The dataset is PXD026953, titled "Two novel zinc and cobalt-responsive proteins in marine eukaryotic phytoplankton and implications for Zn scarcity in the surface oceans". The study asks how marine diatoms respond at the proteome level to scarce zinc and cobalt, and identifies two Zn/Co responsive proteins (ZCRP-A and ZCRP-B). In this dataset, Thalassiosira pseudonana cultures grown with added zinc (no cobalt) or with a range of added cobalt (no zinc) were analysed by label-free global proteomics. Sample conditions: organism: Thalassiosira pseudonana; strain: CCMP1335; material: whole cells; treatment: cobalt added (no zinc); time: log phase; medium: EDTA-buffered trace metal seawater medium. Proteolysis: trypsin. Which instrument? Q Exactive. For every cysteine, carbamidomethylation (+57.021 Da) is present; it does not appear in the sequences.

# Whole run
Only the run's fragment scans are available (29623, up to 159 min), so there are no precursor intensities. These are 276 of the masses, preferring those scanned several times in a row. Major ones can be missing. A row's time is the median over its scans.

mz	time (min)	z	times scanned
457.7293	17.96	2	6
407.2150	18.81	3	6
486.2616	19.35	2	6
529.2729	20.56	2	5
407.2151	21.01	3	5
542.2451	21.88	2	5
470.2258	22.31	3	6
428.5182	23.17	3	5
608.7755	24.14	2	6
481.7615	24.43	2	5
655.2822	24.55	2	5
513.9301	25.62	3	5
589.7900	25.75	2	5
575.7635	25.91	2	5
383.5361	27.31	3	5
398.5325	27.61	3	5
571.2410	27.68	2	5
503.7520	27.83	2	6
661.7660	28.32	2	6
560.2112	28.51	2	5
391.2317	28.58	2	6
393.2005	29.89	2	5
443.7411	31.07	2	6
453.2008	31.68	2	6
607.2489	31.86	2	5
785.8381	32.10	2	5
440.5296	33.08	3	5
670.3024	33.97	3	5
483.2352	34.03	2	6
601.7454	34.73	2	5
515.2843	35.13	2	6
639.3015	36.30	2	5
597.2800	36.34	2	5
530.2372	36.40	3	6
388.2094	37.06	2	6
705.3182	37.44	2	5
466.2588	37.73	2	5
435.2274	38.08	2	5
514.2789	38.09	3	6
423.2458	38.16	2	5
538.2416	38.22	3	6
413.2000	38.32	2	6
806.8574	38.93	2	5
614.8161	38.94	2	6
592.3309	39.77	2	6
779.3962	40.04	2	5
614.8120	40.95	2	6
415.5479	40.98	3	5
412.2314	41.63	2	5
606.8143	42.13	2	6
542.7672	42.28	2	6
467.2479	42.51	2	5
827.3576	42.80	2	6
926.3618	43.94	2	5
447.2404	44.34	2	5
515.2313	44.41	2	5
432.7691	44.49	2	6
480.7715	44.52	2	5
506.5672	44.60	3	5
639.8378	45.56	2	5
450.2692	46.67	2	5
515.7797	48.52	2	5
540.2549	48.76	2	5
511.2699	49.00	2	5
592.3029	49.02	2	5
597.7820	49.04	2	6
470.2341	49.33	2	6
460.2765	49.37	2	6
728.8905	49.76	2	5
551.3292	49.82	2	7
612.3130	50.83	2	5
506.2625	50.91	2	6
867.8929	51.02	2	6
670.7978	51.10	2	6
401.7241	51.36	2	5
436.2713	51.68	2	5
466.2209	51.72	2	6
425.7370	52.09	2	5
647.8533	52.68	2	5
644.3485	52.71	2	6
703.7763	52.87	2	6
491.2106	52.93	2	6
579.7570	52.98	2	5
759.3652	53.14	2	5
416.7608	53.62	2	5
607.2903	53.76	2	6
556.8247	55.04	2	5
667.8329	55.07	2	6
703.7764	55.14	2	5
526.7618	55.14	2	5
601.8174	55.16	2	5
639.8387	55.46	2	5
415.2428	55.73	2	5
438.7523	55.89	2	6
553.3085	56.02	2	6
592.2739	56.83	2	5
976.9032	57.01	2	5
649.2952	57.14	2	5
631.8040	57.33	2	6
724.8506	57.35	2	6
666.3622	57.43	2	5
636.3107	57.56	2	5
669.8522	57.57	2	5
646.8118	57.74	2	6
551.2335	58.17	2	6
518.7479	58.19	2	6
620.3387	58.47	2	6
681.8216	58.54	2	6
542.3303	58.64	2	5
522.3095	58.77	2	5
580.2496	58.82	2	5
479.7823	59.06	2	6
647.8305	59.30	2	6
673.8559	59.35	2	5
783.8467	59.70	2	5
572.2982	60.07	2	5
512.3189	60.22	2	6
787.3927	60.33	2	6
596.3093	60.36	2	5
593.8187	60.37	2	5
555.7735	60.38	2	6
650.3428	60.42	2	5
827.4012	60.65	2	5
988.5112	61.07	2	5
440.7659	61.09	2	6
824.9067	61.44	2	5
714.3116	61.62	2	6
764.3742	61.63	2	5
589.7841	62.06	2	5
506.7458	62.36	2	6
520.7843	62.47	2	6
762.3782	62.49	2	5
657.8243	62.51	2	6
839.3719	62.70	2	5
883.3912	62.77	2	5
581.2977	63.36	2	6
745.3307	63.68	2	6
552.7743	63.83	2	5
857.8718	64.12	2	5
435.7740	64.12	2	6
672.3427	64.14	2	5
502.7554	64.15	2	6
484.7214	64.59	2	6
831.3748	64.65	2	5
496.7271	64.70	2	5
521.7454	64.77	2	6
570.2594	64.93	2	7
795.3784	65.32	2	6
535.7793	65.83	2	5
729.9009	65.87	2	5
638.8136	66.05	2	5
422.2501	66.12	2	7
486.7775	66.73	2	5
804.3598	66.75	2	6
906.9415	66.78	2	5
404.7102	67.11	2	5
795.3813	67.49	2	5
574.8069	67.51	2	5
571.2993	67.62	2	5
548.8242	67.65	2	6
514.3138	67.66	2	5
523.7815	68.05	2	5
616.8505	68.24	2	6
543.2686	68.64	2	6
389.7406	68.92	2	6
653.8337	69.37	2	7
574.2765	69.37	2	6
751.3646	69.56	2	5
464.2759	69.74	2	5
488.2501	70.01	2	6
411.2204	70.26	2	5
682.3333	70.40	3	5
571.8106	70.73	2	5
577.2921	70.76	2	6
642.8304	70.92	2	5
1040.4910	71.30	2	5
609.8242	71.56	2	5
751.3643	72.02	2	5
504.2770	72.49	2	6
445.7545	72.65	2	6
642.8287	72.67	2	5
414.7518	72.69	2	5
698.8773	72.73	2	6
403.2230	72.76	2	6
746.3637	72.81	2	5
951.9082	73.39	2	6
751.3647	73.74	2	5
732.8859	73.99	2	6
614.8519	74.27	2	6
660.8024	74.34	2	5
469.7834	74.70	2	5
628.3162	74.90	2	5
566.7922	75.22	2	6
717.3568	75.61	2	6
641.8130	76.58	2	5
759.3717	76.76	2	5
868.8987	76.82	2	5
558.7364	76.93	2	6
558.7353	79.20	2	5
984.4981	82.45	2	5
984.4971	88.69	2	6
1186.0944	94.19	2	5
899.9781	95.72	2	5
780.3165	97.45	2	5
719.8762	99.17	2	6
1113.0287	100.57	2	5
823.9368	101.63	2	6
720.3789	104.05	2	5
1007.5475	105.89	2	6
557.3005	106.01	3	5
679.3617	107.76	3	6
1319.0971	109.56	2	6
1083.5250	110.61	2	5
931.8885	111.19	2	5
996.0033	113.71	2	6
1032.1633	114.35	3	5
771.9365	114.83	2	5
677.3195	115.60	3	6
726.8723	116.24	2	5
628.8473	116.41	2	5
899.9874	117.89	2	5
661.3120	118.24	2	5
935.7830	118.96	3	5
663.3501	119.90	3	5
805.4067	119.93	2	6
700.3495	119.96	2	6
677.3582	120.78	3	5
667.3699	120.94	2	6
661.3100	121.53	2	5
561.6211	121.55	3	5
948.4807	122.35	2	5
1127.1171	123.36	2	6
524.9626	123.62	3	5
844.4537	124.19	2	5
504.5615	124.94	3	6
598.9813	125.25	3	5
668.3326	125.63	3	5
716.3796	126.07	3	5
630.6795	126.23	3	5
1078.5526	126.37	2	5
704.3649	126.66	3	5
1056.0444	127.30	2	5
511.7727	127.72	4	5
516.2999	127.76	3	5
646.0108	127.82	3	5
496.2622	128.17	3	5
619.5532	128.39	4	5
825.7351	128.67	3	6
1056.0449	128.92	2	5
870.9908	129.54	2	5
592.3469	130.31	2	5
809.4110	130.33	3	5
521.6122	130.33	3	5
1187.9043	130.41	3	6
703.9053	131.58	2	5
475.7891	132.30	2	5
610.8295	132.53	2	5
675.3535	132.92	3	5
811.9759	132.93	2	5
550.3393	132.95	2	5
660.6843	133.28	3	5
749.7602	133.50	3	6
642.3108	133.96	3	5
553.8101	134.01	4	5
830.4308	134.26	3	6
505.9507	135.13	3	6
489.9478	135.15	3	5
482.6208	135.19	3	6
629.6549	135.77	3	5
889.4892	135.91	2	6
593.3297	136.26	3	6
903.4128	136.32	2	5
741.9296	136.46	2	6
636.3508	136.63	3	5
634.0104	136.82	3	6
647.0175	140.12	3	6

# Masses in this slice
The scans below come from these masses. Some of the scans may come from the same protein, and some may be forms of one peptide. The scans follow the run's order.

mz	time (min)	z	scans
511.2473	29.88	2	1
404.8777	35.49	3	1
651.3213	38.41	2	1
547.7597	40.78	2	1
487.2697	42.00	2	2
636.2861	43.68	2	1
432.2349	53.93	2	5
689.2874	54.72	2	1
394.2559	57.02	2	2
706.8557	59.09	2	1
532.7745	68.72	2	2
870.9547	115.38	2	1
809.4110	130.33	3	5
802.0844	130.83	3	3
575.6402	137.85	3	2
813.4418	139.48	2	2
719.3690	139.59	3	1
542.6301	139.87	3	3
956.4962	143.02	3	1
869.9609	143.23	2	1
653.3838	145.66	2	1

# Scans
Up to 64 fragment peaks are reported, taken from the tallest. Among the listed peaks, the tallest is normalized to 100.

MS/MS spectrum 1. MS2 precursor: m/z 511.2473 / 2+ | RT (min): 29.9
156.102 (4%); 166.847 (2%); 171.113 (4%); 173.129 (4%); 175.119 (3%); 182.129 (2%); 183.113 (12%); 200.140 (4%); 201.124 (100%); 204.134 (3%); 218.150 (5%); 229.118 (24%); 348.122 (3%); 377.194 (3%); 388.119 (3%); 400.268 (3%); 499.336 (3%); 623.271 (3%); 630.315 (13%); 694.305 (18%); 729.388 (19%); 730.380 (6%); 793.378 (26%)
Candidate: DIVAEM(ox)EAK
Probability: 0.99
Source protein: Pyrophosphate--fructose 6-phosphate 1-phosphotransferase (PFK2, B8BZ41, Thalassiosira pseudonana)
Peak annotations:
156.102 (4%) unknown; 166.847 (2%) unknown; 171.113 (4%) VA internal; 173.129 (4%) unknown; 175.119 (3%) unknown; 182.129 (2%) unknown; 183.113 (12%) unknown; 200.140 (4%) y2-H2O+; 201.124 (100%) a2+; 204.134 (3%) unknown; 218.150 (5%) y2+; 229.118 (24%) b2+; 348.122 (3%) AEM(ox) internal; 377.194 (3%) unknown; 388.119 (3%) unknown; 400.268 (3%) unknown; 499.336 (3%) unknown; 623.271 (3%) y5+; 630.315 (13%) unknown; 694.305 (18%) y6+; 729.388 (19%) unknown; 730.380 (6%) unknown; 793.378 (26%) y7+

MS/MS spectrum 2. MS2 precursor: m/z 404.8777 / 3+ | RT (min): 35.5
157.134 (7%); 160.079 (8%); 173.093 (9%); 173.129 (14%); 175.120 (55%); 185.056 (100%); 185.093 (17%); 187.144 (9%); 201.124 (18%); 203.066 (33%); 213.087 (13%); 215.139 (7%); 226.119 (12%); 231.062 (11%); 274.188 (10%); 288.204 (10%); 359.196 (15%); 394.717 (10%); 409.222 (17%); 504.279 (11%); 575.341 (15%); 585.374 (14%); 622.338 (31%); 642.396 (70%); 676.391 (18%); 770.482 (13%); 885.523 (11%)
Candidate: DDPDKGPTLVR
Probability: 0.99
Source protein: Cytochrome c peroxidase, mitochondrial (THAPS_35409, B5YMA2, Thalassiosira pseudonana)
Peak annotations:
157.134 (7%) unknown; 160.079 (8%) unknown; 173.093 (9%) unknown; 173.129 (14%) unknown; 175.120 (55%) y1+; 185.056 (100%) unknown; 185.093 (17%) unknown; 187.144 (9%) unknown; 201.124 (18%) unknown; 203.066 (33%) a2+; 213.087 (13%) unknown; 215.139 (7%) unknown; 226.119 (12%) unknown; 231.062 (11%) b2+; 274.188 (10%) y2+; 288.204 (10%) unknown; 359.196 (15%) unknown; 394.717 (10%) unknown; 409.222 (17%) unknown; 504.279 (11%) unknown; 575.341 (15%) unknown; 585.374 (14%) y5+; 622.338 (31%) unknown; 642.396 (70%) y6+; 676.391 (18%) unknown; 770.482 (13%) unknown; 885.523 (11%) y8+

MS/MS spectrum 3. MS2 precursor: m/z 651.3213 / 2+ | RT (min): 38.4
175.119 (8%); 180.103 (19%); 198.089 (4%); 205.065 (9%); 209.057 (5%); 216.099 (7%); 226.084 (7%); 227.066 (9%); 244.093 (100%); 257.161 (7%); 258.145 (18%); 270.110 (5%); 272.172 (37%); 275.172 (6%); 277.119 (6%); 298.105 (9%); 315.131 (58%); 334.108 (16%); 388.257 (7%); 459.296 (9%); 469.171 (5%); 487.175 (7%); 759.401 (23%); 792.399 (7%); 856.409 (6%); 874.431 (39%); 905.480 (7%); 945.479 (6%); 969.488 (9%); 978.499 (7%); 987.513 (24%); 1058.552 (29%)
Candidate: DQALDGQDAIQK
Probability: 0.99
Source protein: Ribosome recycling factor domain-containing protein (THAPSDRAFT_225, B8BSB1, Thalassiosira pseudonana)
Peak annotations:
175.119 (8%) unknown; 180.103 (19%) unknown; 198.089 (4%) unknown; 205.065 (9%) unknown; 209.057 (5%) unknown; 216.099 (7%) a2+; 226.084 (7%) b2-H2O+; 227.066 (9%) b2-NH3+; 244.093 (100%) b2+; 257.161 (7%) y2-H2O+; 258.145 (18%) y2-NH3+; 270.110 (5%) unknown; 272.172 (37%) unknown; 275.172 (6%) y2+; 277.119 (6%) unknown; 298.105 (9%) b3-NH3+; 315.131 (58%) b3+; 334.108 (16%) unknown; 388.257 (7%) y3+; 459.296 (9%) y4+; 469.171 (5%) unknown; 487.175 (7%) unknown; 759.401 (23%) y7+; 792.399 (7%) unknown; 856.409 (6%) unknown; 874.431 (39%) y8+; 905.480 (7%) unknown; 945.479 (6%) unknown; 969.488 (9%) unknown; 978.499 (7%) unknown; 987.513 (24%) y9+; 1058.552 (29%) y10+

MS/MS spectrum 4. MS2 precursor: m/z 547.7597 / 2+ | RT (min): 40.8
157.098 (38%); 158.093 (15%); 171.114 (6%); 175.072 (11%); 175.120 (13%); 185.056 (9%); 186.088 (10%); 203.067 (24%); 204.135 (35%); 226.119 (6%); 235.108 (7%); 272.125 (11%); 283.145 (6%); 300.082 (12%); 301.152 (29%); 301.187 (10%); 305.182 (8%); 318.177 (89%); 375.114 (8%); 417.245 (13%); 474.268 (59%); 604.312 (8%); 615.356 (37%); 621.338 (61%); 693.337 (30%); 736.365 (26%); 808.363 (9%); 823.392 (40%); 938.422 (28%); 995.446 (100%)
Candidate: VGDSDFGVNGK
Probability: 0.99
Source protein: Uncharacterized protein (THAPSDRAFT_5576, B8C3A6, Thalassiosira pseudonana)
Peak annotations:
157.098 (38%) b2+; 158.093 (15%) unknown; 171.114 (6%) unknown; 175.072 (11%) DS-CO internal; 175.120 (13%) unknown; 185.056 (9%) DS-H2O internal; 186.088 (10%) unknown; 203.067 (24%) DS internal; 204.135 (35%) y2+; 226.119 (6%) unknown; 235.108 (7%) unknown; 272.125 (11%) b3+; 283.145 (6%) unknown; 300.082 (12%) unknown; 301.152 (29%) y3-NH3+; 301.187 (10%) unknown; 305.182 (8%) unknown; 318.177 (89%) y3+; 375.114 (8%) GDSD internal; 417.245 (13%) y4+; 474.268 (59%) y5+; 604.312 (8%) y6-NH3+; 615.356 (37%) unknown; 621.338 (61%) y6+; 693.337 (30%) unknown; 736.365 (26%) y7+; 808.363 (9%) unknown; 823.392 (40%) y8+; 938.422 (28%) y9+; 995.446 (100%) y10+

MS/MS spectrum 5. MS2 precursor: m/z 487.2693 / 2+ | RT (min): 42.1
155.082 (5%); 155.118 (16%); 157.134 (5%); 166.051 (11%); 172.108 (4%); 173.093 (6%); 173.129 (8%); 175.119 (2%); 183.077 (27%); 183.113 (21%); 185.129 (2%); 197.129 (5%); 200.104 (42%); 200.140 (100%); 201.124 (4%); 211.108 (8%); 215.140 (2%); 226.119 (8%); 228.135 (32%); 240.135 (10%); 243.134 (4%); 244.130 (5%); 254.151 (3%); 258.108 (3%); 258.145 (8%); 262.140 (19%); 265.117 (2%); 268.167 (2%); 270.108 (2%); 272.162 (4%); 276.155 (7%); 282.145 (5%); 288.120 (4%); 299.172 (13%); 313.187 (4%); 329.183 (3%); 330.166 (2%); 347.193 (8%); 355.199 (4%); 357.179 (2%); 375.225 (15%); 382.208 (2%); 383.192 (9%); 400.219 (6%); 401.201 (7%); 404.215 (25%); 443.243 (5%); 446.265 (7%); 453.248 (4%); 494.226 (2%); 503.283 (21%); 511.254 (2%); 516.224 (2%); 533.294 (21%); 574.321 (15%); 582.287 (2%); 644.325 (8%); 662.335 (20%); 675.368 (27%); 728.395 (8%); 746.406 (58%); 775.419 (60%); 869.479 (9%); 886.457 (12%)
Candidate: NLATAVGAEK
Probability: 0.99
Source protein: Pyrophosphate--fructose 6-phosphate 1-phosphotransferase (PFK2, B8BZ41, Thalassiosira pseudonana)
Peak annotations:
155.082 (5%) AT-H2O internal; 155.118 (16%) unknown; 157.134 (5%) LA-CO internal; 166.051 (11%) unknown; 172.108 (4%) unknown; 173.093 (6%) AT internal; 173.129 (8%) unknown; 175.119 (2%) unknown; 183.077 (27%) unknown; 183.113 (21%) unknown; 185.129 (2%) LA internal; 197.129 (5%) unknown; 200.104 (42%) unknown; 200.140 (100%) a2+; 201.124 (4%) unknown; 211.108 (8%) b2-NH3+; 215.140 (2%) unknown; 226.119 (8%) ATA-H2O internal; 228.135 (32%) b2+; 240.135 (10%) unknown; 243.134 (4%) unknown; 244.130 (5%) ATA internal; 254.151 (3%) TAV-H2O internal; 258.108 (3%) GAE internal; 258.145 (8%) y2-H2O+; 262.140 (19%) unknown; 265.117 (2%) unknown; 268.167 (2%) unknown; 270.108 (2%) unknown; 272.162 (4%) TAV internal; 276.155 (7%) y2+; 282.145 (5%) b3-NH3+; 288.120 (4%) unknown; 299.172 (13%) b3+; 313.187 (4%) unknown; 329.183 (3%) y3-H2O+; 330.166 (2%) y3-NH3+; 347.193 (8%) y3+; 355.199 (4%) unknown; 357.179 (2%) VGAE internal; 375.225 (15%) unknown; 382.208 (2%) b4-H2O+; 383.192 (9%) b4-NH3+; 400.219 (6%) b4+; 401.201 (7%) unknown; 404.215 (25%) y4+; 443.243 (5%) unknown; 446.265 (7%) unknown; 453.248 (4%) b5-H2O+; 494.226 (2%) unknown; 503.283 (21%) y5+; 511.254 (2%) unknown; 516.224 (2%) unknown; 533.294 (21%) unknown; 574.321 (15%) y6+; 582.287 (2%) unknown; 644.325 (8%) unknown; 662.335 (20%) unknown; 675.368 (27%) y7+; 728.395 (8%) y8-H2O+; 746.406 (58%) y8+; 775.419 (60%) unknown; 869.479 (9%) unknown; 886.457 (12%) unknown

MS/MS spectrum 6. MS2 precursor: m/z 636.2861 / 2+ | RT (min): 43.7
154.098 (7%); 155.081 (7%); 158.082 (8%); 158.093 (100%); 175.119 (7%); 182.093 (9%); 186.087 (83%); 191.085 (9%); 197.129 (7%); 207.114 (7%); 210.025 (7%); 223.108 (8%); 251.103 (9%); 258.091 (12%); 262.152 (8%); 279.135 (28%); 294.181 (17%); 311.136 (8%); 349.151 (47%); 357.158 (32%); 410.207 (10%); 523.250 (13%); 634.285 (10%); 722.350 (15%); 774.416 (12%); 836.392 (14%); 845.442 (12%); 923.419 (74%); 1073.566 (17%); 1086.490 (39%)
Candidate: NAYSNAQNDFK
Probability: 0.99
Source protein: VPS9 domain-containing protein (THAPSDRAFT_22869, B8C3M4, Thalassiosira pseudonana)
Peak annotations:
154.098 (7%) unknown; 155.081 (7%) unknown; 158.082 (8%) unknown; 158.093 (100%) a2+; 175.119 (7%) unknown; 182.093 (9%) unknown; 186.087 (83%) b2+; 191.085 (9%) unknown; 197.129 (7%) unknown; 207.114 (7%) unknown; 210.025 (7%) unknown; 223.108 (8%) YS-CO internal; 251.103 (9%) YS internal; 258.091 (12%) unknown; 262.152 (8%) unknown; 279.135 (28%) unknown; 294.181 (17%) y2+; 311.136 (8%) unknown; 349.151 (47%) b3+; 357.158 (32%) unknown; 410.207 (10%) unknown; 523.250 (13%) y4+; 634.285 (10%) y5-NH3+; 722.350 (15%) y6+; 774.416 (12%) unknown; 836.392 (14%) y7+; 845.442 (12%) unknown; 923.419 (74%) y8+; 1073.566 (17%) unknown; 1086.490 (39%) y9+

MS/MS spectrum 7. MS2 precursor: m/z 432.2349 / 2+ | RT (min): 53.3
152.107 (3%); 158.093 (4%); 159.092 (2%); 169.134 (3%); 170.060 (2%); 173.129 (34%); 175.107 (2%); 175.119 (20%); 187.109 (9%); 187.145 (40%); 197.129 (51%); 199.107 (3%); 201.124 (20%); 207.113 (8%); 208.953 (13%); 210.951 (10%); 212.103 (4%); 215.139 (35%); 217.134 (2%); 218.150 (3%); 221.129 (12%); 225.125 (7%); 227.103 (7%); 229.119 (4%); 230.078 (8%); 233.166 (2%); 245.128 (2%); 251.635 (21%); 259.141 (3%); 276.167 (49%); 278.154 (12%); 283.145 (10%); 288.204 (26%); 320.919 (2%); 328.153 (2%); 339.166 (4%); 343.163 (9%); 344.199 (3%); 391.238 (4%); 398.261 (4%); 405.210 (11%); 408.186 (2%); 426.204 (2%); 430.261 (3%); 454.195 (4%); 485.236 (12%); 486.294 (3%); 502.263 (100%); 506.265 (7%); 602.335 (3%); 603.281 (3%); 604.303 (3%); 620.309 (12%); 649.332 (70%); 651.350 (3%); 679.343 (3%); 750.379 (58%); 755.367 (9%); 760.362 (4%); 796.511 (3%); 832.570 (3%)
Candidate: ITFPETR
Probability: 0.99
Source protein: DUF7640 domain-containing protein (THAPSDRAFT_8219, B8C8R2, Thalassiosira pseudonana)
Peak annotations:
152.107 (3%) unknown; 158.093 (4%) y1-NH3+; 159.092 (2%) unknown; 169.134 (3%) unknown; 170.060 (2%) unknown; 173.129 (34%) unknown; 175.107 (2%) unknown; 175.119 (20%) y1+; 187.109 (9%) unknown; 187.145 (40%) a2+; 197.129 (51%) b2-H2O+; 199.107 (3%) PE-CO internal; 201.124 (20%) unknown; 207.113 (8%) unknown; 208.953 (13%) unknown; 210.951 (10%) unknown; 212.103 (4%) unknown; 215.139 (35%) b2+; 217.134 (2%) FP-CO internal; 218.150 (3%) unknown; 221.129 (12%) unknown; 225.125 (7%) unknown; 227.103 (7%) PE internal; 229.119 (4%) unknown; 230.078 (8%) unknown; 233.166 (2%) unknown; 245.128 (2%) FP internal; 251.635 (21%) y4++; 259.141 (3%) y2-NH3+; 276.167 (49%) y2+; 278.154 (12%) unknown; 283.145 (10%) unknown; 288.204 (26%) unknown; 320.919 (2%) unknown; 328.153 (2%) PET internal; 339.166 (4%) unknown; 343.163 (9%) unknown; 344.199 (3%) b3-H2O+; 391.238 (4%) unknown; 398.261 (4%) unknown; 405.210 (11%) y3+; 408.186 (2%) unknown; 426.204 (2%) unknown; 430.261 (3%) unknown; 454.195 (4%) unknown; 485.236 (12%) y4-NH3+; 486.294 (3%) unknown; 502.263 (100%) y4+; 506.265 (7%) unknown; 602.335 (3%) unknown; 603.281 (3%) unknown; 604.303 (3%) unknown; 620.309 (12%) unknown; 649.332 (70%) y5+; 651.350 (3%) unknown; 679.343 (3%) unknown; 750.379 (58%) y6+; 755.367 (9%) unknown; 760.362 (4%) unknown; 796.511 (3%) unknown; 832.570 (3%) unknown

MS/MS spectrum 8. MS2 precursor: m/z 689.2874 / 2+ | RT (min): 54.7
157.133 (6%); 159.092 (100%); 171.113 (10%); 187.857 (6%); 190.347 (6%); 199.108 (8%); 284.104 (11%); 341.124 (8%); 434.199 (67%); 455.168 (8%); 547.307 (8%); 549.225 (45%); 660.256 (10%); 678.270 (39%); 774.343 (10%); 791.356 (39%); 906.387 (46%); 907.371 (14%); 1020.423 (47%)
Candidate: GNWNDLEDGSRD
Probability: 0.99
Source protein: Uncharacterized protein (THAPSDRAFT_12187, B8CGQ2, Thalassiosira pseudonana)
Peak annotations:
157.133 (6%) unknown; 159.092 (100%) W immonium; 171.113 (10%) unknown; 187.857 (6%) unknown; 190.347 (6%) unknown; 199.108 (8%) unknown; 284.104 (11%) unknown; 341.124 (8%) b3-NH3+; 434.199 (67%) y4+; 455.168 (8%) b4-NH3+; 547.307 (8%) unknown; 549.225 (45%) y5+; 660.256 (10%) y6-H2O+; 678.270 (39%) y6+; 774.343 (10%) unknown; 791.356 (39%) y7+; 906.387 (46%) y8+; 907.371 (14%) unknown; 1020.423 (47%) y9+

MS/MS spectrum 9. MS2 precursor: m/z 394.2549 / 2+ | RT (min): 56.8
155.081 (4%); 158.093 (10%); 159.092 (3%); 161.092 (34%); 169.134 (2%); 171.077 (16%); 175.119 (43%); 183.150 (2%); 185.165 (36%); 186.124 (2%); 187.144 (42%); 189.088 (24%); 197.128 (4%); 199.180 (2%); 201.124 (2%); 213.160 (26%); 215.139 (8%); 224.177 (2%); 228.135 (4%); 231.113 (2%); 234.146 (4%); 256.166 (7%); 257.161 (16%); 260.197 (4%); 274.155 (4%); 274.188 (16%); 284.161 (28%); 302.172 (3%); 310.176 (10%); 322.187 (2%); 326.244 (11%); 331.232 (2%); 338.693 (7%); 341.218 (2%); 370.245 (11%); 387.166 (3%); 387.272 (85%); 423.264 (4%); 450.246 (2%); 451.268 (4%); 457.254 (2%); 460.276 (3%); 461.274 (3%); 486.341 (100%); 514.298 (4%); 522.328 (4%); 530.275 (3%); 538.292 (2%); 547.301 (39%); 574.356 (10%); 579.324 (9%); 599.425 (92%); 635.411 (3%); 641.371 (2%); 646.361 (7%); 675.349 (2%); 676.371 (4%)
Candidate: STLVLVR
Probability: 0.90
Source protein: Phosphoglycerate mutase (PGAM2, B8BZ70, Thalassiosira pseudonana)
Peak annotations:
155.081 (4%) unknown; 158.093 (10%) y1-NH3+; 159.092 (3%) unknown; 161.092 (34%) a2+; 169.134 (2%) unknown; 171.077 (16%) b2-H2O+; 175.119 (43%) y1+; 183.150 (2%) unknown; 185.165 (36%) LV-CO internal; 186.124 (2%) unknown; 187.144 (42%) TL-CO internal; 189.088 (24%) b2+; 197.128 (4%) TL-H2O internal; 199.180 (2%) unknown; 201.124 (2%) unknown; 213.160 (26%) LV internal; 215.139 (8%) TL internal; 224.177 (2%) unknown; 228.135 (4%) unknown; 231.113 (2%) unknown; 234.146 (4%) unknown; 256.166 (7%) unknown; 257.161 (16%) y2-NH3+; 260.197 (4%) unknown; 274.155 (4%) unknown; 274.188 (16%) y2+; 284.161 (28%) b3-H2O+; 302.172 (3%) b3+; 310.176 (10%) unknown; 322.187 (2%) unknown; 326.244 (11%) LVL internal; 331.232 (2%) unknown; 338.693 (7%) unknown; 341.218 (2%) unknown; 370.245 (11%) y3-NH3+; 387.166 (3%) unknown; 387.272 (85%) y3+; 423.264 (4%) unknown; 450.246 (2%) unknown; 451.268 (4%) unknown; 457.254 (2%) unknown; 460.276 (3%) unknown; 461.274 (3%) unknown; 486.341 (100%) y4+; 514.298 (4%) unknown; 522.328 (4%) unknown; 530.275 (3%) unknown; 538.292 (2%) unknown; 547.301 (39%) unknown; 574.356 (10%) unknown; 579.324 (9%) unknown; 599.425 (92%) y5+; 635.411 (3%) unknown; 641.371 (2%) unknown; 646.361 (7%) unknown; 675.349 (2%) unknown; 676.371 (4%) unknown

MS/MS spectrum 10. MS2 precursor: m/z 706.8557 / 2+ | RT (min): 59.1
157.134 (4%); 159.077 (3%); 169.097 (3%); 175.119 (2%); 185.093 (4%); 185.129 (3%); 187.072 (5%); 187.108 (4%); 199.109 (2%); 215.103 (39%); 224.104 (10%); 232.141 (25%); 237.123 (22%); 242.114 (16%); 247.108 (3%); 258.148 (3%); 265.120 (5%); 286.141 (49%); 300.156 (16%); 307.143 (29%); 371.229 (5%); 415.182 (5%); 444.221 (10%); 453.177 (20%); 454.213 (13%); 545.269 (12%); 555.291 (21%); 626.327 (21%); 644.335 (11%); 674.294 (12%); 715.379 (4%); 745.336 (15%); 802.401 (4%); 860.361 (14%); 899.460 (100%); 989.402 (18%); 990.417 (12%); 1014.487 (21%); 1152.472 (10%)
Candidate: VDALDPSAVTPDGR
Probability: 0.99
Source protein: Cytochrome c peroxidase, mitochondrial (THAPS_35409, B5YMA2, Thalassiosira pseudonana)
Peak annotations:
157.134 (4%) AL-CO internal; 159.077 (3%) unknown; 169.097 (3%) unknown; 175.119 (2%) y1+; 185.093 (4%) PS internal; 185.129 (3%) AL internal; 187.072 (5%) DA internal; 187.108 (4%) a2+; 199.109 (2%) TP internal; 215.103 (39%) b2+; 224.104 (10%) unknown; 232.141 (25%) y2+; 237.123 (22%) unknown; 242.114 (16%) unknown; 247.108 (3%) unknown; 258.148 (3%) a3+; 265.120 (5%) unknown; 286.141 (49%) b3+; 300.156 (16%) DAL internal; 307.143 (29%) unknown; 371.229 (5%) unknown; 415.182 (5%) DALD internal; 444.221 (10%) y4+; 453.177 (20%) unknown; 454.213 (13%) unknown; 545.269 (12%) y5+; 555.291 (21%) unknown; 626.327 (21%) y6-H2O+; 644.335 (11%) y6+; 674.294 (12%) unknown; 715.379 (4%) y7+; 745.336 (15%) unknown; 802.401 (4%) y8+; 860.361 (14%) unknown; 899.460 (100%) y9+; 989.402 (18%) unknown; 990.417 (12%) unknown; 1014.487 (21%) y10+; 1152.472 (10%) unknown
Likely interfering peptide: GTTYEDAGYFCK/2 at m/z 706.30, with 159.08 is b2+ | 307.14 is y2+ | 454.21 is y3+ | 674.29 is y5+ | 745.34 is y6+ | 860.36 is y7+ | 989.40 is y8+ | 1152.47 is y9+

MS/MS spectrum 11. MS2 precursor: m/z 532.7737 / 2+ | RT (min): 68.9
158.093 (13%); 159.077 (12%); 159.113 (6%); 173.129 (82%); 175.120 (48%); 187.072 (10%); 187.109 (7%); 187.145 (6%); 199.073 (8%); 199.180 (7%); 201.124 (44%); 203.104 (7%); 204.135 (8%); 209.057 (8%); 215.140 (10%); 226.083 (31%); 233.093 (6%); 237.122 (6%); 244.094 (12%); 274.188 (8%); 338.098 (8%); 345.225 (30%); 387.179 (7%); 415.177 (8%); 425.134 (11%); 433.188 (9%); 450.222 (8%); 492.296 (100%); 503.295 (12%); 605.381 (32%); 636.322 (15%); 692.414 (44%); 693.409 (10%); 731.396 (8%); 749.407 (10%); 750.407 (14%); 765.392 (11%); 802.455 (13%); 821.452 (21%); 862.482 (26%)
Candidate: ENESIFAVR
Probability: 0.99
Source protein: VPS9 domain-containing protein (THAPSDRAFT_22869, B8C3M4, Thalassiosira pseudonana)
Peak annotations:
158.093 (13%) y1-NH3+; 159.077 (12%) unknown; 159.113 (6%) unknown; 173.129 (82%) SI-CO internal; 175.120 (48%) y1+; 187.072 (10%) unknown; 187.109 (7%) unknown; 187.145 (6%) unknown; 199.073 (8%) unknown; 199.180 (7%) unknown; 201.124 (44%) SI internal; 203.104 (7%) unknown; 204.135 (8%) unknown; 209.057 (8%) unknown; 215.140 (10%) unknown; 226.083 (31%) b2-H2O+; 233.093 (6%) unknown; 237.122 (6%) unknown; 244.094 (12%) b2+; 274.188 (8%) y2+; 338.098 (8%) unknown; 345.225 (30%) y3+; 387.179 (7%) unknown; 415.177 (8%) unknown; 425.134 (11%) unknown; 433.188 (9%) unknown; 450.222 (8%) unknown; 492.296 (100%) y4+; 503.295 (12%) unknown; 605.381 (32%) y5+; 636.322 (15%) unknown; 692.414 (44%) y6+; 693.409 (10%) unknown; 731.396 (8%) unknown; 749.407 (10%) unknown; 750.407 (14%) unknown; 765.392 (11%) unknown; 802.455 (13%) unknown; 821.452 (21%) y7+; 862.482 (26%) unknown

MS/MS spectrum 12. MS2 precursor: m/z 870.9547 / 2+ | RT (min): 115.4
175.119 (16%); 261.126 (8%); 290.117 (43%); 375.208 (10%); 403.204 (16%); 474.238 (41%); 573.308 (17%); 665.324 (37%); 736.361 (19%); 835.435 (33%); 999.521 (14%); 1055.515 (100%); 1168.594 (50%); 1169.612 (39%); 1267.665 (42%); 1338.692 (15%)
Candidate: AAM(ox)LAVLGYVAPETYR
Probability: 0.99
Source protein: Fucoxanthin-chlorophyll a-c binding protein, plastid (Lhcf11, B8BVI1, Thalassiosira pseudonana)
Peak annotations:
175.119 (16%) y1+; 261.126 (8%) M(ox)L internal; 290.117 (43%) b3+; 375.208 (10%) a4+; 403.204 (16%) b4+; 474.238 (41%) b5+; 573.308 (17%) b6+; 665.324 (37%) y5+; 736.361 (19%) y6+; 835.435 (33%) y7+; 999.521 (14%) unknown; 1055.515 (100%) y9+; 1168.594 (50%) y10+; 1169.612 (39%) unknown; 1267.665 (42%) y11+; 1338.692 (15%) y12+

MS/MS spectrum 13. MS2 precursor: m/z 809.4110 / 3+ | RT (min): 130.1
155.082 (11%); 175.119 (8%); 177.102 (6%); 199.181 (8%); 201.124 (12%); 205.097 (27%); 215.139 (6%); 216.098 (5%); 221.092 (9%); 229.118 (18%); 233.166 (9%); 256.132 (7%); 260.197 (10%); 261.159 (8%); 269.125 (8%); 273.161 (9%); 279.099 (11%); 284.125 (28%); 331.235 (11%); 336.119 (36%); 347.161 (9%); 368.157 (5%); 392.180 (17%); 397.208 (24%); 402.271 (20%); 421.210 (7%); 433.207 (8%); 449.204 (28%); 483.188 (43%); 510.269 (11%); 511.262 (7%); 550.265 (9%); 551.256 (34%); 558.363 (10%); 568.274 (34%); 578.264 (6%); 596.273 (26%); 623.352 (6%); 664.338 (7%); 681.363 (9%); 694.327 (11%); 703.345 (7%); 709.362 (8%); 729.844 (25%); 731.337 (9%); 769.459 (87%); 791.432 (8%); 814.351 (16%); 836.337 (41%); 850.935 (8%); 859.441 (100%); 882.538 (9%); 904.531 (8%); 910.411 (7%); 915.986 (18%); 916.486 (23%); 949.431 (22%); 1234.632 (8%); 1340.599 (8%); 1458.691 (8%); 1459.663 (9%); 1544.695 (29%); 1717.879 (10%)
Candidate: FGYDLIPGELSTNDIPNGVAAIK and a sodium ion in place of a proton (+21.982 Da), position not fixed by the fragments
Probability: 0.90
Source protein: Fucoxanthin-chlorophyll a-c binding protein, plastid (Lhcf11, B8BVI1, Thalassiosira pseudonana)
Peak annotations:
155.082 (11%) PG internal; 175.119 (8%) unknown; 177.102 (6%) a2+; 199.181 (8%) unknown; 201.124 (12%) LS internal; 205.097 (27%) b2+; 215.139 (6%) unknown; 216.098 (5%) TN internal; 221.092 (9%) GY internal; 229.118 (18%) DL internal; 233.166 (9%) unknown; 256.132 (7%) unknown; 260.197 (10%) y2+; 261.159 (8%) unknown; 269.125 (8%) PNG internal; 273.161 (9%) unknown; 279.099 (11%) YD internal; 284.125 (28%) PGE internal; 331.235 (11%) y3+; 336.119 (36%) GYD internal; 347.161 (9%) unknown; 368.157 (5%) b3+; 392.180 (17%) YDL internal; 397.208 (24%) IPGE internal; 402.271 (20%) y4+; 421.210 (7%) unknown; 433.207 (8%) unknown; 449.204 (28%) GYDL internal; 483.188 (43%) b4+; 510.269 (11%) PNGVAA internal; 511.262 (7%) unknown; 550.265 (9%) unknown; 551.256 (34%) unknown; 558.363 (10%) y6+; 568.274 (34%) a5+; 578.264 (6%) b5-H2O+; 596.273 (26%) b5+; 623.352 (6%) unknown; 664.338 (7%) unknown; 681.363 (9%) a6+; 694.327 (11%) unknown; 703.345 (7%) unknown; 709.362 (8%) b6+; 729.844 (25%) unknown; 731.337 (9%) unknown; 769.459 (87%) y8+; 791.432 (8%) unknown; 814.351 (16%) unknown; 836.337 (41%) unknown; 850.935 (8%) y17-NH3++; 859.441 (100%) y17++; 882.538 (9%) y9+; 904.531 (8%) unknown; 910.411 (7%) unknown; 915.986 (18%) y18++; 916.486 (23%) y18++ 13C; 949.431 (22%) unknown; 1234.632 (8%) y12+; 1340.599 (8%) unknown; 1458.691 (8%) unknown; 1459.663 (9%) unknown; 1544.695 (29%) b14+; 1717.879 (10%) y17+

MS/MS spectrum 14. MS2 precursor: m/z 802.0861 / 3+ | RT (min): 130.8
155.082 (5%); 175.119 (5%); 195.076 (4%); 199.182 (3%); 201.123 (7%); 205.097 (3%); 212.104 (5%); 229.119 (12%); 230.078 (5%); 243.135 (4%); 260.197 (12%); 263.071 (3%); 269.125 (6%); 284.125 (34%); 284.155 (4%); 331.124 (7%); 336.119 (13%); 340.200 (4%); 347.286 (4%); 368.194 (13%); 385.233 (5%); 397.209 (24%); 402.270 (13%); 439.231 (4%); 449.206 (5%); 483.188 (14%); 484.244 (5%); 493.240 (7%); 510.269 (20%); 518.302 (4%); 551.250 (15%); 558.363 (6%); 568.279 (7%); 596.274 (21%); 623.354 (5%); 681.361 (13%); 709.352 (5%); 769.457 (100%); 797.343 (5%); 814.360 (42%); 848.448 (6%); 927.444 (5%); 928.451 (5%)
Against scan 13, this peptide measures about 21.97 Da lighter. Recurring here: that scan's b2+, b4+, b5+, b6+, y2+, y4+, y6+ and y8+. Moved by the same mass, divided by the ion's charge: that scan's y17++ to 848.45.
Candidate: FGYDLIPGELSTNDIPNGVAAIK
Probability: 0.90
Source protein: Fucoxanthin-chlorophyll a-c binding protein, plastid (Lhcf11, B8BVI1, Thalassiosira pseudonana)
Peak annotations:
155.082 (5%) unknown; 175.119 (5%) unknown; 195.076 (4%) unknown; 199.182 (3%) unknown; 201.123 (7%) unknown; 205.097 (3%) b2+; 212.104 (5%) unknown; 229.119 (12%) unknown; 230.078 (5%) unknown; 243.135 (4%) unknown; 260.197 (12%) y2+; 263.071 (3%) unknown; 269.125 (6%) PNG internal; 284.125 (34%) PGE internal; 284.155 (4%) unknown; 331.124 (7%) TND internal; 336.119 (13%) GYD internal; 340.200 (4%) unknown; 347.286 (4%) unknown; 368.194 (13%) PNGV internal; 385.233 (5%) y8++; 397.209 (24%) IPGE internal; 402.270 (13%) y4+; 439.231 (4%) PNGVA internal; 449.206 (5%) GYDL internal; 483.188 (14%) b4+; 484.244 (5%) PGELS internal; 493.240 (7%) unknown; 510.269 (20%) PNGVAA internal; 518.302 (4%) unknown; 551.250 (15%) unknown; 558.363 (6%) y6+; 568.279 (7%) a5+; 596.274 (21%) b5+; 623.354 (5%) unknown; 681.361 (13%) a6+; 709.352 (5%) b6+; 769.457 (100%) y8+; 797.343 (5%) unknown; 814.360 (42%) unknown; 848.448 (6%) y17++; 927.444 (5%) unknown; 928.451 (5%) unknown

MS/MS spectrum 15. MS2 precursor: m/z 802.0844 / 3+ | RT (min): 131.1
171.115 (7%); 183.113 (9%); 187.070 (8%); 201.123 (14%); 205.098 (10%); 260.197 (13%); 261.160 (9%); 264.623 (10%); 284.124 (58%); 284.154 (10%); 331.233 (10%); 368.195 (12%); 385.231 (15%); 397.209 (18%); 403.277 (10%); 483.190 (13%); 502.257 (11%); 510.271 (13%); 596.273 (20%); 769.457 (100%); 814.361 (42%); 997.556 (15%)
Same precursor as scan 14 and at about the same time. The peaks in common include that scan's b2+, b4+, b5+, y2+, y8+ and y8++.
Candidate: FGYDLIPGELSTNDIPNGVAAIK
Probability: 0.90
Source protein: Fucoxanthin-chlorophyll a-c binding protein, plastid (Lhcf11, B8BVI1, Thalassiosira pseudonana)
Peak annotations:
171.115 (7%) VA internal; 183.113 (9%) LS-H2O internal; 187.070 (8%) GE internal; 201.123 (14%) LS internal; 205.098 (10%) b2+; 260.197 (13%) y2+; 261.160 (9%) unknown; 264.623 (10%) unknown; 284.124 (58%) PGE internal; 284.154 (10%) unknown; 331.233 (10%) y3+; 368.195 (12%) PNGV internal; 385.231 (15%) y8++; 397.209 (18%) IPGE internal; 403.277 (10%) unknown; 483.190 (13%) b4+; 502.257 (11%) unknown; 510.271 (13%) PNGVAA internal; 596.273 (20%) b5+; 769.457 (100%) y8+; 814.361 (42%) unknown; 997.556 (15%) y10+

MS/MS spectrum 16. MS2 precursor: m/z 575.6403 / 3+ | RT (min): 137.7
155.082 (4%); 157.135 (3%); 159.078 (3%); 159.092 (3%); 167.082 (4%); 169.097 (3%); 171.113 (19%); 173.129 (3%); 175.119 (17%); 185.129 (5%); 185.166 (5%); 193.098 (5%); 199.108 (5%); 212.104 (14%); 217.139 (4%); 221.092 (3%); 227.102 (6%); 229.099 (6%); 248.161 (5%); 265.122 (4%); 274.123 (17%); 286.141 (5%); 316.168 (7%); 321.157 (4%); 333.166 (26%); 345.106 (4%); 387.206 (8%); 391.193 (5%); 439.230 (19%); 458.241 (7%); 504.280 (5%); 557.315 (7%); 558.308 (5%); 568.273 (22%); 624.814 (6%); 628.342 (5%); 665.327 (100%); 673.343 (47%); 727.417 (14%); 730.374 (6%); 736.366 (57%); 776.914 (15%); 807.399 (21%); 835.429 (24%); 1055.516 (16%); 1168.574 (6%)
Relative to scan 12, this peptide measures about 16.00 Da lighter. Recurring here: scan 12's y1+, y5+, y6+, y7+ and y9+. Moved by the same mass: scan 12's b3+ to 274.12, b4+ to 387.21, b5+ to 458.24, b6+ to 557.32.
Candidate: AAMLAVLGYVAPETYR
Probability: 0.99
Source protein: Fucoxanthin-chlorophyll a-c binding protein, plastid (Lhcf11, B8BVI1, Thalassiosira pseudonana)
Peak annotations:
155.082 (4%) unknown; 157.135 (3%) LA-CO internal; 159.078 (3%) unknown; 159.092 (3%) unknown; 167.082 (4%) unknown; 169.097 (3%) AP internal; 171.113 (19%) AV internal; 173.129 (3%) unknown; 175.119 (17%) y1+; 185.129 (5%) LA internal; 185.166 (5%) unknown; 193.098 (5%) GY-CO internal; 199.108 (5%) PE-CO internal; 212.104 (14%) unknown; 217.139 (4%) unknown; 221.092 (3%) GY internal; 227.102 (6%) PE internal; 229.099 (6%) unknown; 248.161 (5%) unknown; 265.122 (4%) unknown; 274.123 (17%) b3+; 286.141 (5%) unknown; 316.168 (7%) AML internal; 321.157 (4%) y2-NH3+; 333.166 (26%) y5++; 345.106 (4%) unknown; 387.206 (8%) b4+; 391.193 (5%) unknown; 439.230 (19%) y3+; 458.241 (7%) b5+; 504.280 (5%) unknown; 557.315 (7%) b6+; 558.308 (5%) unknown; 568.273 (22%) y4+; 624.814 (6%) unknown; 628.342 (5%) unknown; 665.327 (100%) y5+; 673.343 (47%) unknown; 727.417 (14%) b8+; 730.374 (6%) unknown; 736.366 (57%) y6+; 776.914 (15%) unknown; 807.399 (21%) unknown; 835.429 (24%) y7+; 1055.516 (16%) y9+; 1168.574 (6%) unknown

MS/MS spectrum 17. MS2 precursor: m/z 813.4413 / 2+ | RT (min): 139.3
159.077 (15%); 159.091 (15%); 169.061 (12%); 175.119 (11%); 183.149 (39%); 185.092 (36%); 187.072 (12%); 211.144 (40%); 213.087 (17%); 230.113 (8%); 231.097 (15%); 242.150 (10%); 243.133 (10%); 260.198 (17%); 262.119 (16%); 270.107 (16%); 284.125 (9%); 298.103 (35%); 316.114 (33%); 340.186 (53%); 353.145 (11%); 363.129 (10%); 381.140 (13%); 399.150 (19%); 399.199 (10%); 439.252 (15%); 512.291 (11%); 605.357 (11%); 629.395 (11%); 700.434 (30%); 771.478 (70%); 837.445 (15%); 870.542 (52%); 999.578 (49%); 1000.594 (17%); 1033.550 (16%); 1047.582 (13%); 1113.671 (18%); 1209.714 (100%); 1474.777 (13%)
Candidate: EGETPLEVAAQQLIK
Probability: 0.99
Source protein: Pyrophosphate--fructose 6-phosphate 1-phosphotransferase (PFK2, B8BZ41, Thalassiosira pseudonana)
Peak annotations:
159.077 (15%) a2+; 159.091 (15%) unknown; 169.061 (12%) b2-H2O+; 175.119 (11%) unknown; 183.149 (39%) PL-CO internal; 185.092 (36%) unknown; 187.072 (12%) b2+; 211.144 (40%) PL internal; 213.087 (17%) ET-H2O internal; 230.113 (8%) unknown; 231.097 (15%) ET internal; 242.150 (10%) QL internal; 243.133 (10%) LE internal; 260.198 (17%) y2+; 262.119 (16%) unknown; 270.107 (16%) unknown; 284.125 (9%) unknown; 298.103 (35%) b3-H2O+; 316.114 (33%) b3+; 340.186 (53%) PLE internal; 353.145 (11%) unknown; 363.129 (10%) unknown; 381.140 (13%) unknown; 399.150 (19%) b4-H2O+; 399.199 (10%) AAQQ internal; 439.252 (15%) PLEV internal; 512.291 (11%) unknown; 605.357 (11%) y11++; 629.395 (11%) y5+; 700.434 (30%) y6+; 771.478 (70%) y7+; 837.445 (15%) unknown; 870.542 (52%) y8+; 999.578 (49%) y9+; 1000.594 (17%) unknown; 1033.550 (16%) unknown; 1047.582 (13%) unknown; 1113.671 (18%) unknown; 1209.714 (100%) y11+; 1474.777 (13%) unknown

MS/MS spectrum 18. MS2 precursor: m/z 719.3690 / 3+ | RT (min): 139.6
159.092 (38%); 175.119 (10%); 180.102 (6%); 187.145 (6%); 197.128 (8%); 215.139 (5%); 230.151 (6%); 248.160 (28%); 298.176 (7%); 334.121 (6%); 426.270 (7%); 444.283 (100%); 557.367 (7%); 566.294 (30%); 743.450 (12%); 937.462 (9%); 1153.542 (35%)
Candidate: TLDHVLEETDLM(ox)WIPVTK
Probability: 0.90
Source protein: Phosphoglycerate mutase (PGAM2, B8BZ70, Thalassiosira pseudonana)
Peak annotations:
159.092 (38%) W immonium; 175.119 (10%) unknown; 180.102 (6%) unknown; 187.145 (6%) a2+; 197.128 (8%) b2-H2O+; 215.139 (5%) b2+; 230.151 (6%) y2-H2O+; 248.160 (28%) y2+; 298.176 (7%) PVT internal; 334.121 (6%) M(ox)W internal; 426.270 (7%) y4-H2O+; 444.283 (100%) y4+; 557.367 (7%) y5+; 566.294 (30%) b5+; 743.450 (12%) y6+; 937.462 (9%) b8+; 1153.542 (35%) b10+

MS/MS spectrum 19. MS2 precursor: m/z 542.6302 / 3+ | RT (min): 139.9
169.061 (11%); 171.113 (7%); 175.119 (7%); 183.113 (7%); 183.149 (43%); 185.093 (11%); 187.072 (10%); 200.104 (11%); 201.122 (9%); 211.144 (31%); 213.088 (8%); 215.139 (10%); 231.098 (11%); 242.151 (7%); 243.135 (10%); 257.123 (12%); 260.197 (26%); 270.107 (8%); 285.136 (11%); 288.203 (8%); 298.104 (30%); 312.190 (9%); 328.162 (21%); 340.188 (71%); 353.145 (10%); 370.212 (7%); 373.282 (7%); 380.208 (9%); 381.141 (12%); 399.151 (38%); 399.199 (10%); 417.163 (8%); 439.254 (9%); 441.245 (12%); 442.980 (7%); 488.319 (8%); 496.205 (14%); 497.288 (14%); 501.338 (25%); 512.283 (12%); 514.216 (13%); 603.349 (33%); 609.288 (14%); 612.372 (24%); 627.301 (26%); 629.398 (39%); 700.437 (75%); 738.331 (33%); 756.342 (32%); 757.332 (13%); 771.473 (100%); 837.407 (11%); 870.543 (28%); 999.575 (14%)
The same neutral mass as scan 17, in a different charge state. Recurring here: that scan's b2+, y2+, y5+, y6+, y7+ and y8+.
Candidate: EGETPLEVAAQQLIK
Probability: 0.99
Source protein: Pyrophosphate--fructose 6-phosphate 1-phosphotransferase (PFK2, B8BZ41, Thalassiosira pseudonana)
Peak annotations:
169.061 (11%) b2-H2O+; 171.113 (7%) VA internal; 175.119 (7%) unknown; 183.113 (7%) unknown; 183.149 (43%) PL-CO internal; 185.093 (11%) unknown; 187.072 (10%) b2+; 200.104 (11%) AQ internal; 201.122 (9%) unknown; 211.144 (31%) PL internal; 213.088 (8%) ET-H2O internal; 215.139 (10%) LE-CO internal; 231.098 (11%) ET internal; 242.151 (7%) QL internal; 243.135 (10%) LE internal; 257.123 (12%) QQ internal; 260.197 (26%) y2+; 270.107 (8%) unknown; 285.136 (11%) unknown; 288.203 (8%) unknown; 298.104 (30%) b3-H2O+; 312.190 (9%) TPL internal; 328.162 (21%) AQQ internal; 340.188 (71%) PLE internal; 353.145 (10%) unknown; 370.212 (7%) QQL internal; 373.282 (7%) y3+; 380.208 (9%) unknown; 381.141 (12%) unknown; 399.151 (38%) b4-H2O+; 399.199 (10%) AAQQ internal; 417.163 (8%) b4+; 439.254 (9%) PLEV internal; 441.245 (12%) AQQL internal; 442.980 (7%) unknown; 488.319 (8%) unknown; 496.205 (14%) b5-H2O+; 497.288 (14%) unknown; 501.338 (25%) y4+; 512.283 (12%) unknown; 514.216 (13%) b5+; 603.349 (33%) unknown; 609.288 (14%) b6-H2O+; 612.372 (24%) y5-NH3+; 627.301 (26%) b6+; 629.398 (39%) y5+; 700.437 (75%) y6+; 738.331 (33%) b7-H2O+; 756.342 (32%) b7+; 757.332 (13%) unknown; 771.473 (100%) y7+; 837.407 (11%) b8-H2O+; 870.543 (28%) y8+; 999.575 (14%) unknown

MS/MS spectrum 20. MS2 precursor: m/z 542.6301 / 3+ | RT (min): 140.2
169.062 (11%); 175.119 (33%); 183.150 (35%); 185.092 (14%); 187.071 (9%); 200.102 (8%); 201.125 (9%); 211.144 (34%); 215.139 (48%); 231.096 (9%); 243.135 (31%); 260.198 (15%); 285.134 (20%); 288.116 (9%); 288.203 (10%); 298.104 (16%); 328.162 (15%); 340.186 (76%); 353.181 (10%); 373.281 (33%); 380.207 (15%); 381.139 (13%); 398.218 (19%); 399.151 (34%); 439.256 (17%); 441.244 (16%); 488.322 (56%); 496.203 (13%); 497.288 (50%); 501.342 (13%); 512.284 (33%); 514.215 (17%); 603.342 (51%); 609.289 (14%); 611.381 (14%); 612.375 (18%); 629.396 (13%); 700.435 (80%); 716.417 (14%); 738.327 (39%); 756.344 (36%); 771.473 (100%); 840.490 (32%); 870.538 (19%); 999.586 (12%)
The same precursor as scan 19 and at about the same time. Shared peaks include scan 19's b7+, y2+, y3+, y4+, y5+, y6+, y7+ and y8+.
Candidate: EGETPLEVAAQQLIK
Probability: 0.99
Source protein: Pyrophosphate--fructose 6-phosphate 1-phosphotransferase (PFK2, B8BZ41, Thalassiosira pseudonana)
Peak annotations:
169.062 (11%) b2-H2O+; 175.119 (33%) unknown; 183.150 (35%) PL-CO internal; 185.092 (14%) unknown; 187.071 (9%) b2+; 200.102 (8%) AQ internal; 201.125 (9%) unknown; 211.144 (34%) PL internal; 215.139 (48%) LE-CO internal; 231.096 (9%) ET internal; 243.135 (31%) LE internal; 260.198 (15%) y2+; 285.134 (20%) unknown; 288.116 (9%) a3+; 288.203 (10%) unknown; 298.104 (16%) b3-H2O+; 328.162 (15%) AQQ internal; 340.186 (76%) PLE internal; 353.181 (10%) unknown; 373.281 (33%) y3+; 380.207 (15%) unknown; 381.139 (13%) unknown; 398.218 (19%) unknown; 399.151 (34%) b4-H2O+; 439.256 (17%) PLEV internal; 441.244 (16%) AQQL internal; 488.322 (56%) unknown; 496.203 (13%) b5-H2O+; 497.288 (50%) unknown; 501.342 (13%) y4+; 512.284 (33%) unknown; 514.215 (17%) b5+; 603.342 (51%) unknown; 609.289 (14%) b6-H2O+; 611.381 (14%) unknown; 612.375 (18%) y5-NH3+; 629.396 (13%) y5+; 700.435 (80%) y6+; 716.417 (14%) unknown; 738.327 (39%) b7-H2O+; 756.344 (36%) b7+; 771.473 (100%) y7+; 840.490 (32%) unknown; 870.538 (19%) y8+; 999.586 (12%) y9+

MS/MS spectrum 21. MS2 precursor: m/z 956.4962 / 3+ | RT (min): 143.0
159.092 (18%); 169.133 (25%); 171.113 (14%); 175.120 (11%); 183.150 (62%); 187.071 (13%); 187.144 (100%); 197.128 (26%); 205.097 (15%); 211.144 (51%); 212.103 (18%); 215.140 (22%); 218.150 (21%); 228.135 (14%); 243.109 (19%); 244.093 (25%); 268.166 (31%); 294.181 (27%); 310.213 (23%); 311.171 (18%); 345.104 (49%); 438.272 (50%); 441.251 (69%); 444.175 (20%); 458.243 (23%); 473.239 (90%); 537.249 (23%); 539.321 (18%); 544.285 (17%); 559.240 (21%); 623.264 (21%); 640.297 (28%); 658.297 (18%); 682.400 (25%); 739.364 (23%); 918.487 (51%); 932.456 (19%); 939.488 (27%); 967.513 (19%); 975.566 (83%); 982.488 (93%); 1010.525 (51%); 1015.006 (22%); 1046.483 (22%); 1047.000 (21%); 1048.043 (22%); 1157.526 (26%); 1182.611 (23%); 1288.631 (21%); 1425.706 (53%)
Candidate: TIDNDVVPIVQTFGADTAAEQGAIFFK
Probability: 0.90
Source protein: Pyrophosphate--fructose 6-phosphate 1-phosphotransferase (PFK2, B8BZ41, Thalassiosira pseudonana)
Peak annotations:
159.092 (18%) unknown; 169.133 (25%) unknown; 171.113 (14%) unknown; 175.120 (11%) unknown; 183.150 (62%) unknown; 187.071 (13%) unknown; 187.144 (100%) a2+; 197.128 (26%) b2-H2O+; 205.097 (15%) unknown; 211.144 (51%) unknown; 212.103 (18%) unknown; 215.140 (22%) b2+; 218.150 (21%) unknown; 228.135 (14%) unknown; 243.109 (19%) unknown; 244.093 (25%) GAD internal; 268.166 (31%) unknown; 294.181 (27%) y2+; 310.213 (23%) VPI internal; 311.171 (18%) unknown; 345.104 (49%) DND internal; 438.272 (50%) PIVQ internal; 441.251 (69%) y3+; 444.175 (20%) DNDV internal; 458.243 (23%) unknown; 473.239 (90%) unknown; 537.249 (23%) unknown; 539.321 (18%) PIVQT internal; 544.285 (17%) unknown; 559.240 (21%) b5+; 623.264 (21%) unknown; 640.297 (28%) b6-H2O+; 658.297 (18%) b6+; 682.400 (25%) y6+; 739.364 (23%) b7-H2O+; 918.487 (51%) unknown; 932.456 (19%) unknown; 939.488 (27%) y8+; 967.513 (19%) b9+; 975.566 (83%) unknown; 982.488 (93%) unknown; 1010.525 (51%) y9+; 1015.006 (22%) unknown; 1046.483 (22%) unknown; 1047.000 (21%) unknown; 1048.043 (22%) unknown; 1157.526 (26%) unknown; 1182.611 (23%) y11+; 1288.631 (21%) unknown; 1425.706 (53%) y14+

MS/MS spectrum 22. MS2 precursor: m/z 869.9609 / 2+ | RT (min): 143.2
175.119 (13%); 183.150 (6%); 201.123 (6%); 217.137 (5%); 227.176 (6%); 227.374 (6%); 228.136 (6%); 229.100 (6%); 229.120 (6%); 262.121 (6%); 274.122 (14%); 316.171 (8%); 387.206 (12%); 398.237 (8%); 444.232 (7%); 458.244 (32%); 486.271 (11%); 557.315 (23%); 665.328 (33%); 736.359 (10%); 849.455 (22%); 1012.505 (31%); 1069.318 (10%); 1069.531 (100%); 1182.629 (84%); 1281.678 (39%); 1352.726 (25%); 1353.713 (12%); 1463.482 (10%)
Candidate: unidentified

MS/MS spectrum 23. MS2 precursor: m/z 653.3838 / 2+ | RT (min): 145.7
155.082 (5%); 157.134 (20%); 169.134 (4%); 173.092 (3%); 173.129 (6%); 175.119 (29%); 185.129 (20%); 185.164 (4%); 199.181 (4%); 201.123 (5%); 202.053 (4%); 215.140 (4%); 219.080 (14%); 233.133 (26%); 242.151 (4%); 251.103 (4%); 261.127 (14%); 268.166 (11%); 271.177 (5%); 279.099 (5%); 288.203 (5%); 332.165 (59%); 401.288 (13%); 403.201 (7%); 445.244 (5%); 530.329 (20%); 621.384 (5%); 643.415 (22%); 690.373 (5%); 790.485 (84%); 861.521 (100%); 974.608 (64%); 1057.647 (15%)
Candidate: LAM(ox)LAFLELIR
Probability: 0.99
Source protein: Fucoxanthin-chlorophyll a-c binding protein, plastid (Lhcf11, B8BVI1, Thalassiosira pseudonana)
Peak annotations:
155.082 (5%) unknown; 157.134 (20%) a2+; 169.134 (4%) unknown; 173.092 (3%) unknown; 173.129 (6%) unknown; 175.119 (29%) y1+; 185.129 (20%) b2+; 185.164 (4%) unknown; 199.181 (4%) unknown; 201.123 (5%) unknown; 202.053 (4%) unknown; 215.140 (4%) unknown; 219.080 (14%) AM(ox) internal; 233.133 (26%) M(ox)L-CO internal; 242.151 (4%) unknown; 251.103 (4%) unknown; 261.127 (14%) M(ox)L internal; 268.166 (11%) b3-CH4SO+; 271.177 (5%) y2-NH3+; 279.099 (5%) unknown; 288.203 (5%) y2+; 332.165 (59%) b3+; 401.288 (13%) y3+; 403.201 (7%) AM(ox)LA internal; 445.244 (5%) b4+; 530.329 (20%) y4+; 621.384 (5%) p-CH4SO++; 643.415 (22%) y5+; 690.373 (5%) unknown; 790.485 (84%) y6+; 861.521 (100%) y7+; 974.608 (64%) y8+; 1057.647 (15%) y9-CH4SO+

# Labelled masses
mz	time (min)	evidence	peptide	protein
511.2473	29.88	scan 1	DIVAEM(ox)EAK	PFK2
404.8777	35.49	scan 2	DDPDKGPTLVR	Cytochrome c peroxidase, mitochondrial (B5YMA2)
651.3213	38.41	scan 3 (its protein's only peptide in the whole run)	DQALDGQDAIQK	Ribosome recycling factor domain-containing protein (B8BSB1) (rests on one peptide)
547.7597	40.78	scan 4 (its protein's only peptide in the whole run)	VGDSDFGVNGK	Uncharacterized protein (B8C3A6) (rests on one peptide)
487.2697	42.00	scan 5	NLATAVGAEK	PFK2
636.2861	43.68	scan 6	NAYSNAQNDFK	VPS9 domain-containing protein (B8C3M4)
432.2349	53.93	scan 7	ITFPETR	DUF7640 domain-containing protein (B8C8R2)
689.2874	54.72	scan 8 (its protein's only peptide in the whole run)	GNWNDLEDGSRD	Uncharacterized protein (B8CGQ2) (rests on one peptide)
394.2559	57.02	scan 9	STLVLVR	PGAM2
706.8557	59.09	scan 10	VDALDPSAVTPDGR	Cytochrome c peroxidase, mitochondrial (B5YMA2)
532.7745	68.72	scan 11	ENESIFAVR	VPS9 domain-containing protein (B8C3M4)
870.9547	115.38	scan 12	AAM(ox)LAVLGYVAPETYR	Lhcf11
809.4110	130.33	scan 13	FGYDLIPGELSTNDIPNGVAAIK and a sodium ion in place of a proton (+21.982 Da), position not fixed by the fragments	Lhcf11
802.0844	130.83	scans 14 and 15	FGYDLIPGELSTNDIPNGVAAIK	Lhcf11
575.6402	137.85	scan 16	AAMLAVLGYVAPETYR	Lhcf11
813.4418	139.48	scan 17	EGETPLEVAAQQLIK	PFK2
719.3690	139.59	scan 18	TLDHVLEETDLM(ox)WIPVTK	PGAM2
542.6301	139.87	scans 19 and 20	EGETPLEVAAQQLIK	PFK2
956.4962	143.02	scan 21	TIDNDVVPIVQTFGADTAAEQGAIFFK	PFK2
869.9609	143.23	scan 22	no label	-
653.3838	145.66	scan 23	LAM(ox)LAFLELIR	Lhcf11

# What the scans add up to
- Scans 1, 5, 17, 19, 20 and 21: 4 peptides of Pyrophosphate--fructose 6-phosphate 1-phosphotransferase (PFK2, B8BZ41, Thalassiosira pseudonana). These scans cover residues 101-115, 156-182, 280-288 and 314-323 of its 407 residues.
- Scans 2 and 10: 2 peptides of Cytochrome c peroxidase, mitochondrial (THAPS_35409, B5YMA2, Thalassiosira pseudonana). These scans cover residues 13-23 and 108-121 of its 269 residues.
- Scans 6 and 11: 2 peptides of VPS9 domain-containing protein (THAPSDRAFT_22869, B8C3M4, Thalassiosira pseudonana). These scans cover residues 1192-1200 and 1294-1304 of its 3340 residues.
- Scans 9 and 18: 2 peptides of Phosphoglycerate mutase (PGAM2, B8BZ70, Thalassiosira pseudonana). These scans cover residues 38-44 and 100-117 of its 290 residues.
- Scans 12, 13, 14, 15, 16 and 23: 3 peptides of Fucoxanthin-chlorophyll a-c binding protein, plastid (Lhcf11, B8BVI1, Thalassiosira pseudonana). These scans cover residues 72-110 and 160-170 of its 196 residues.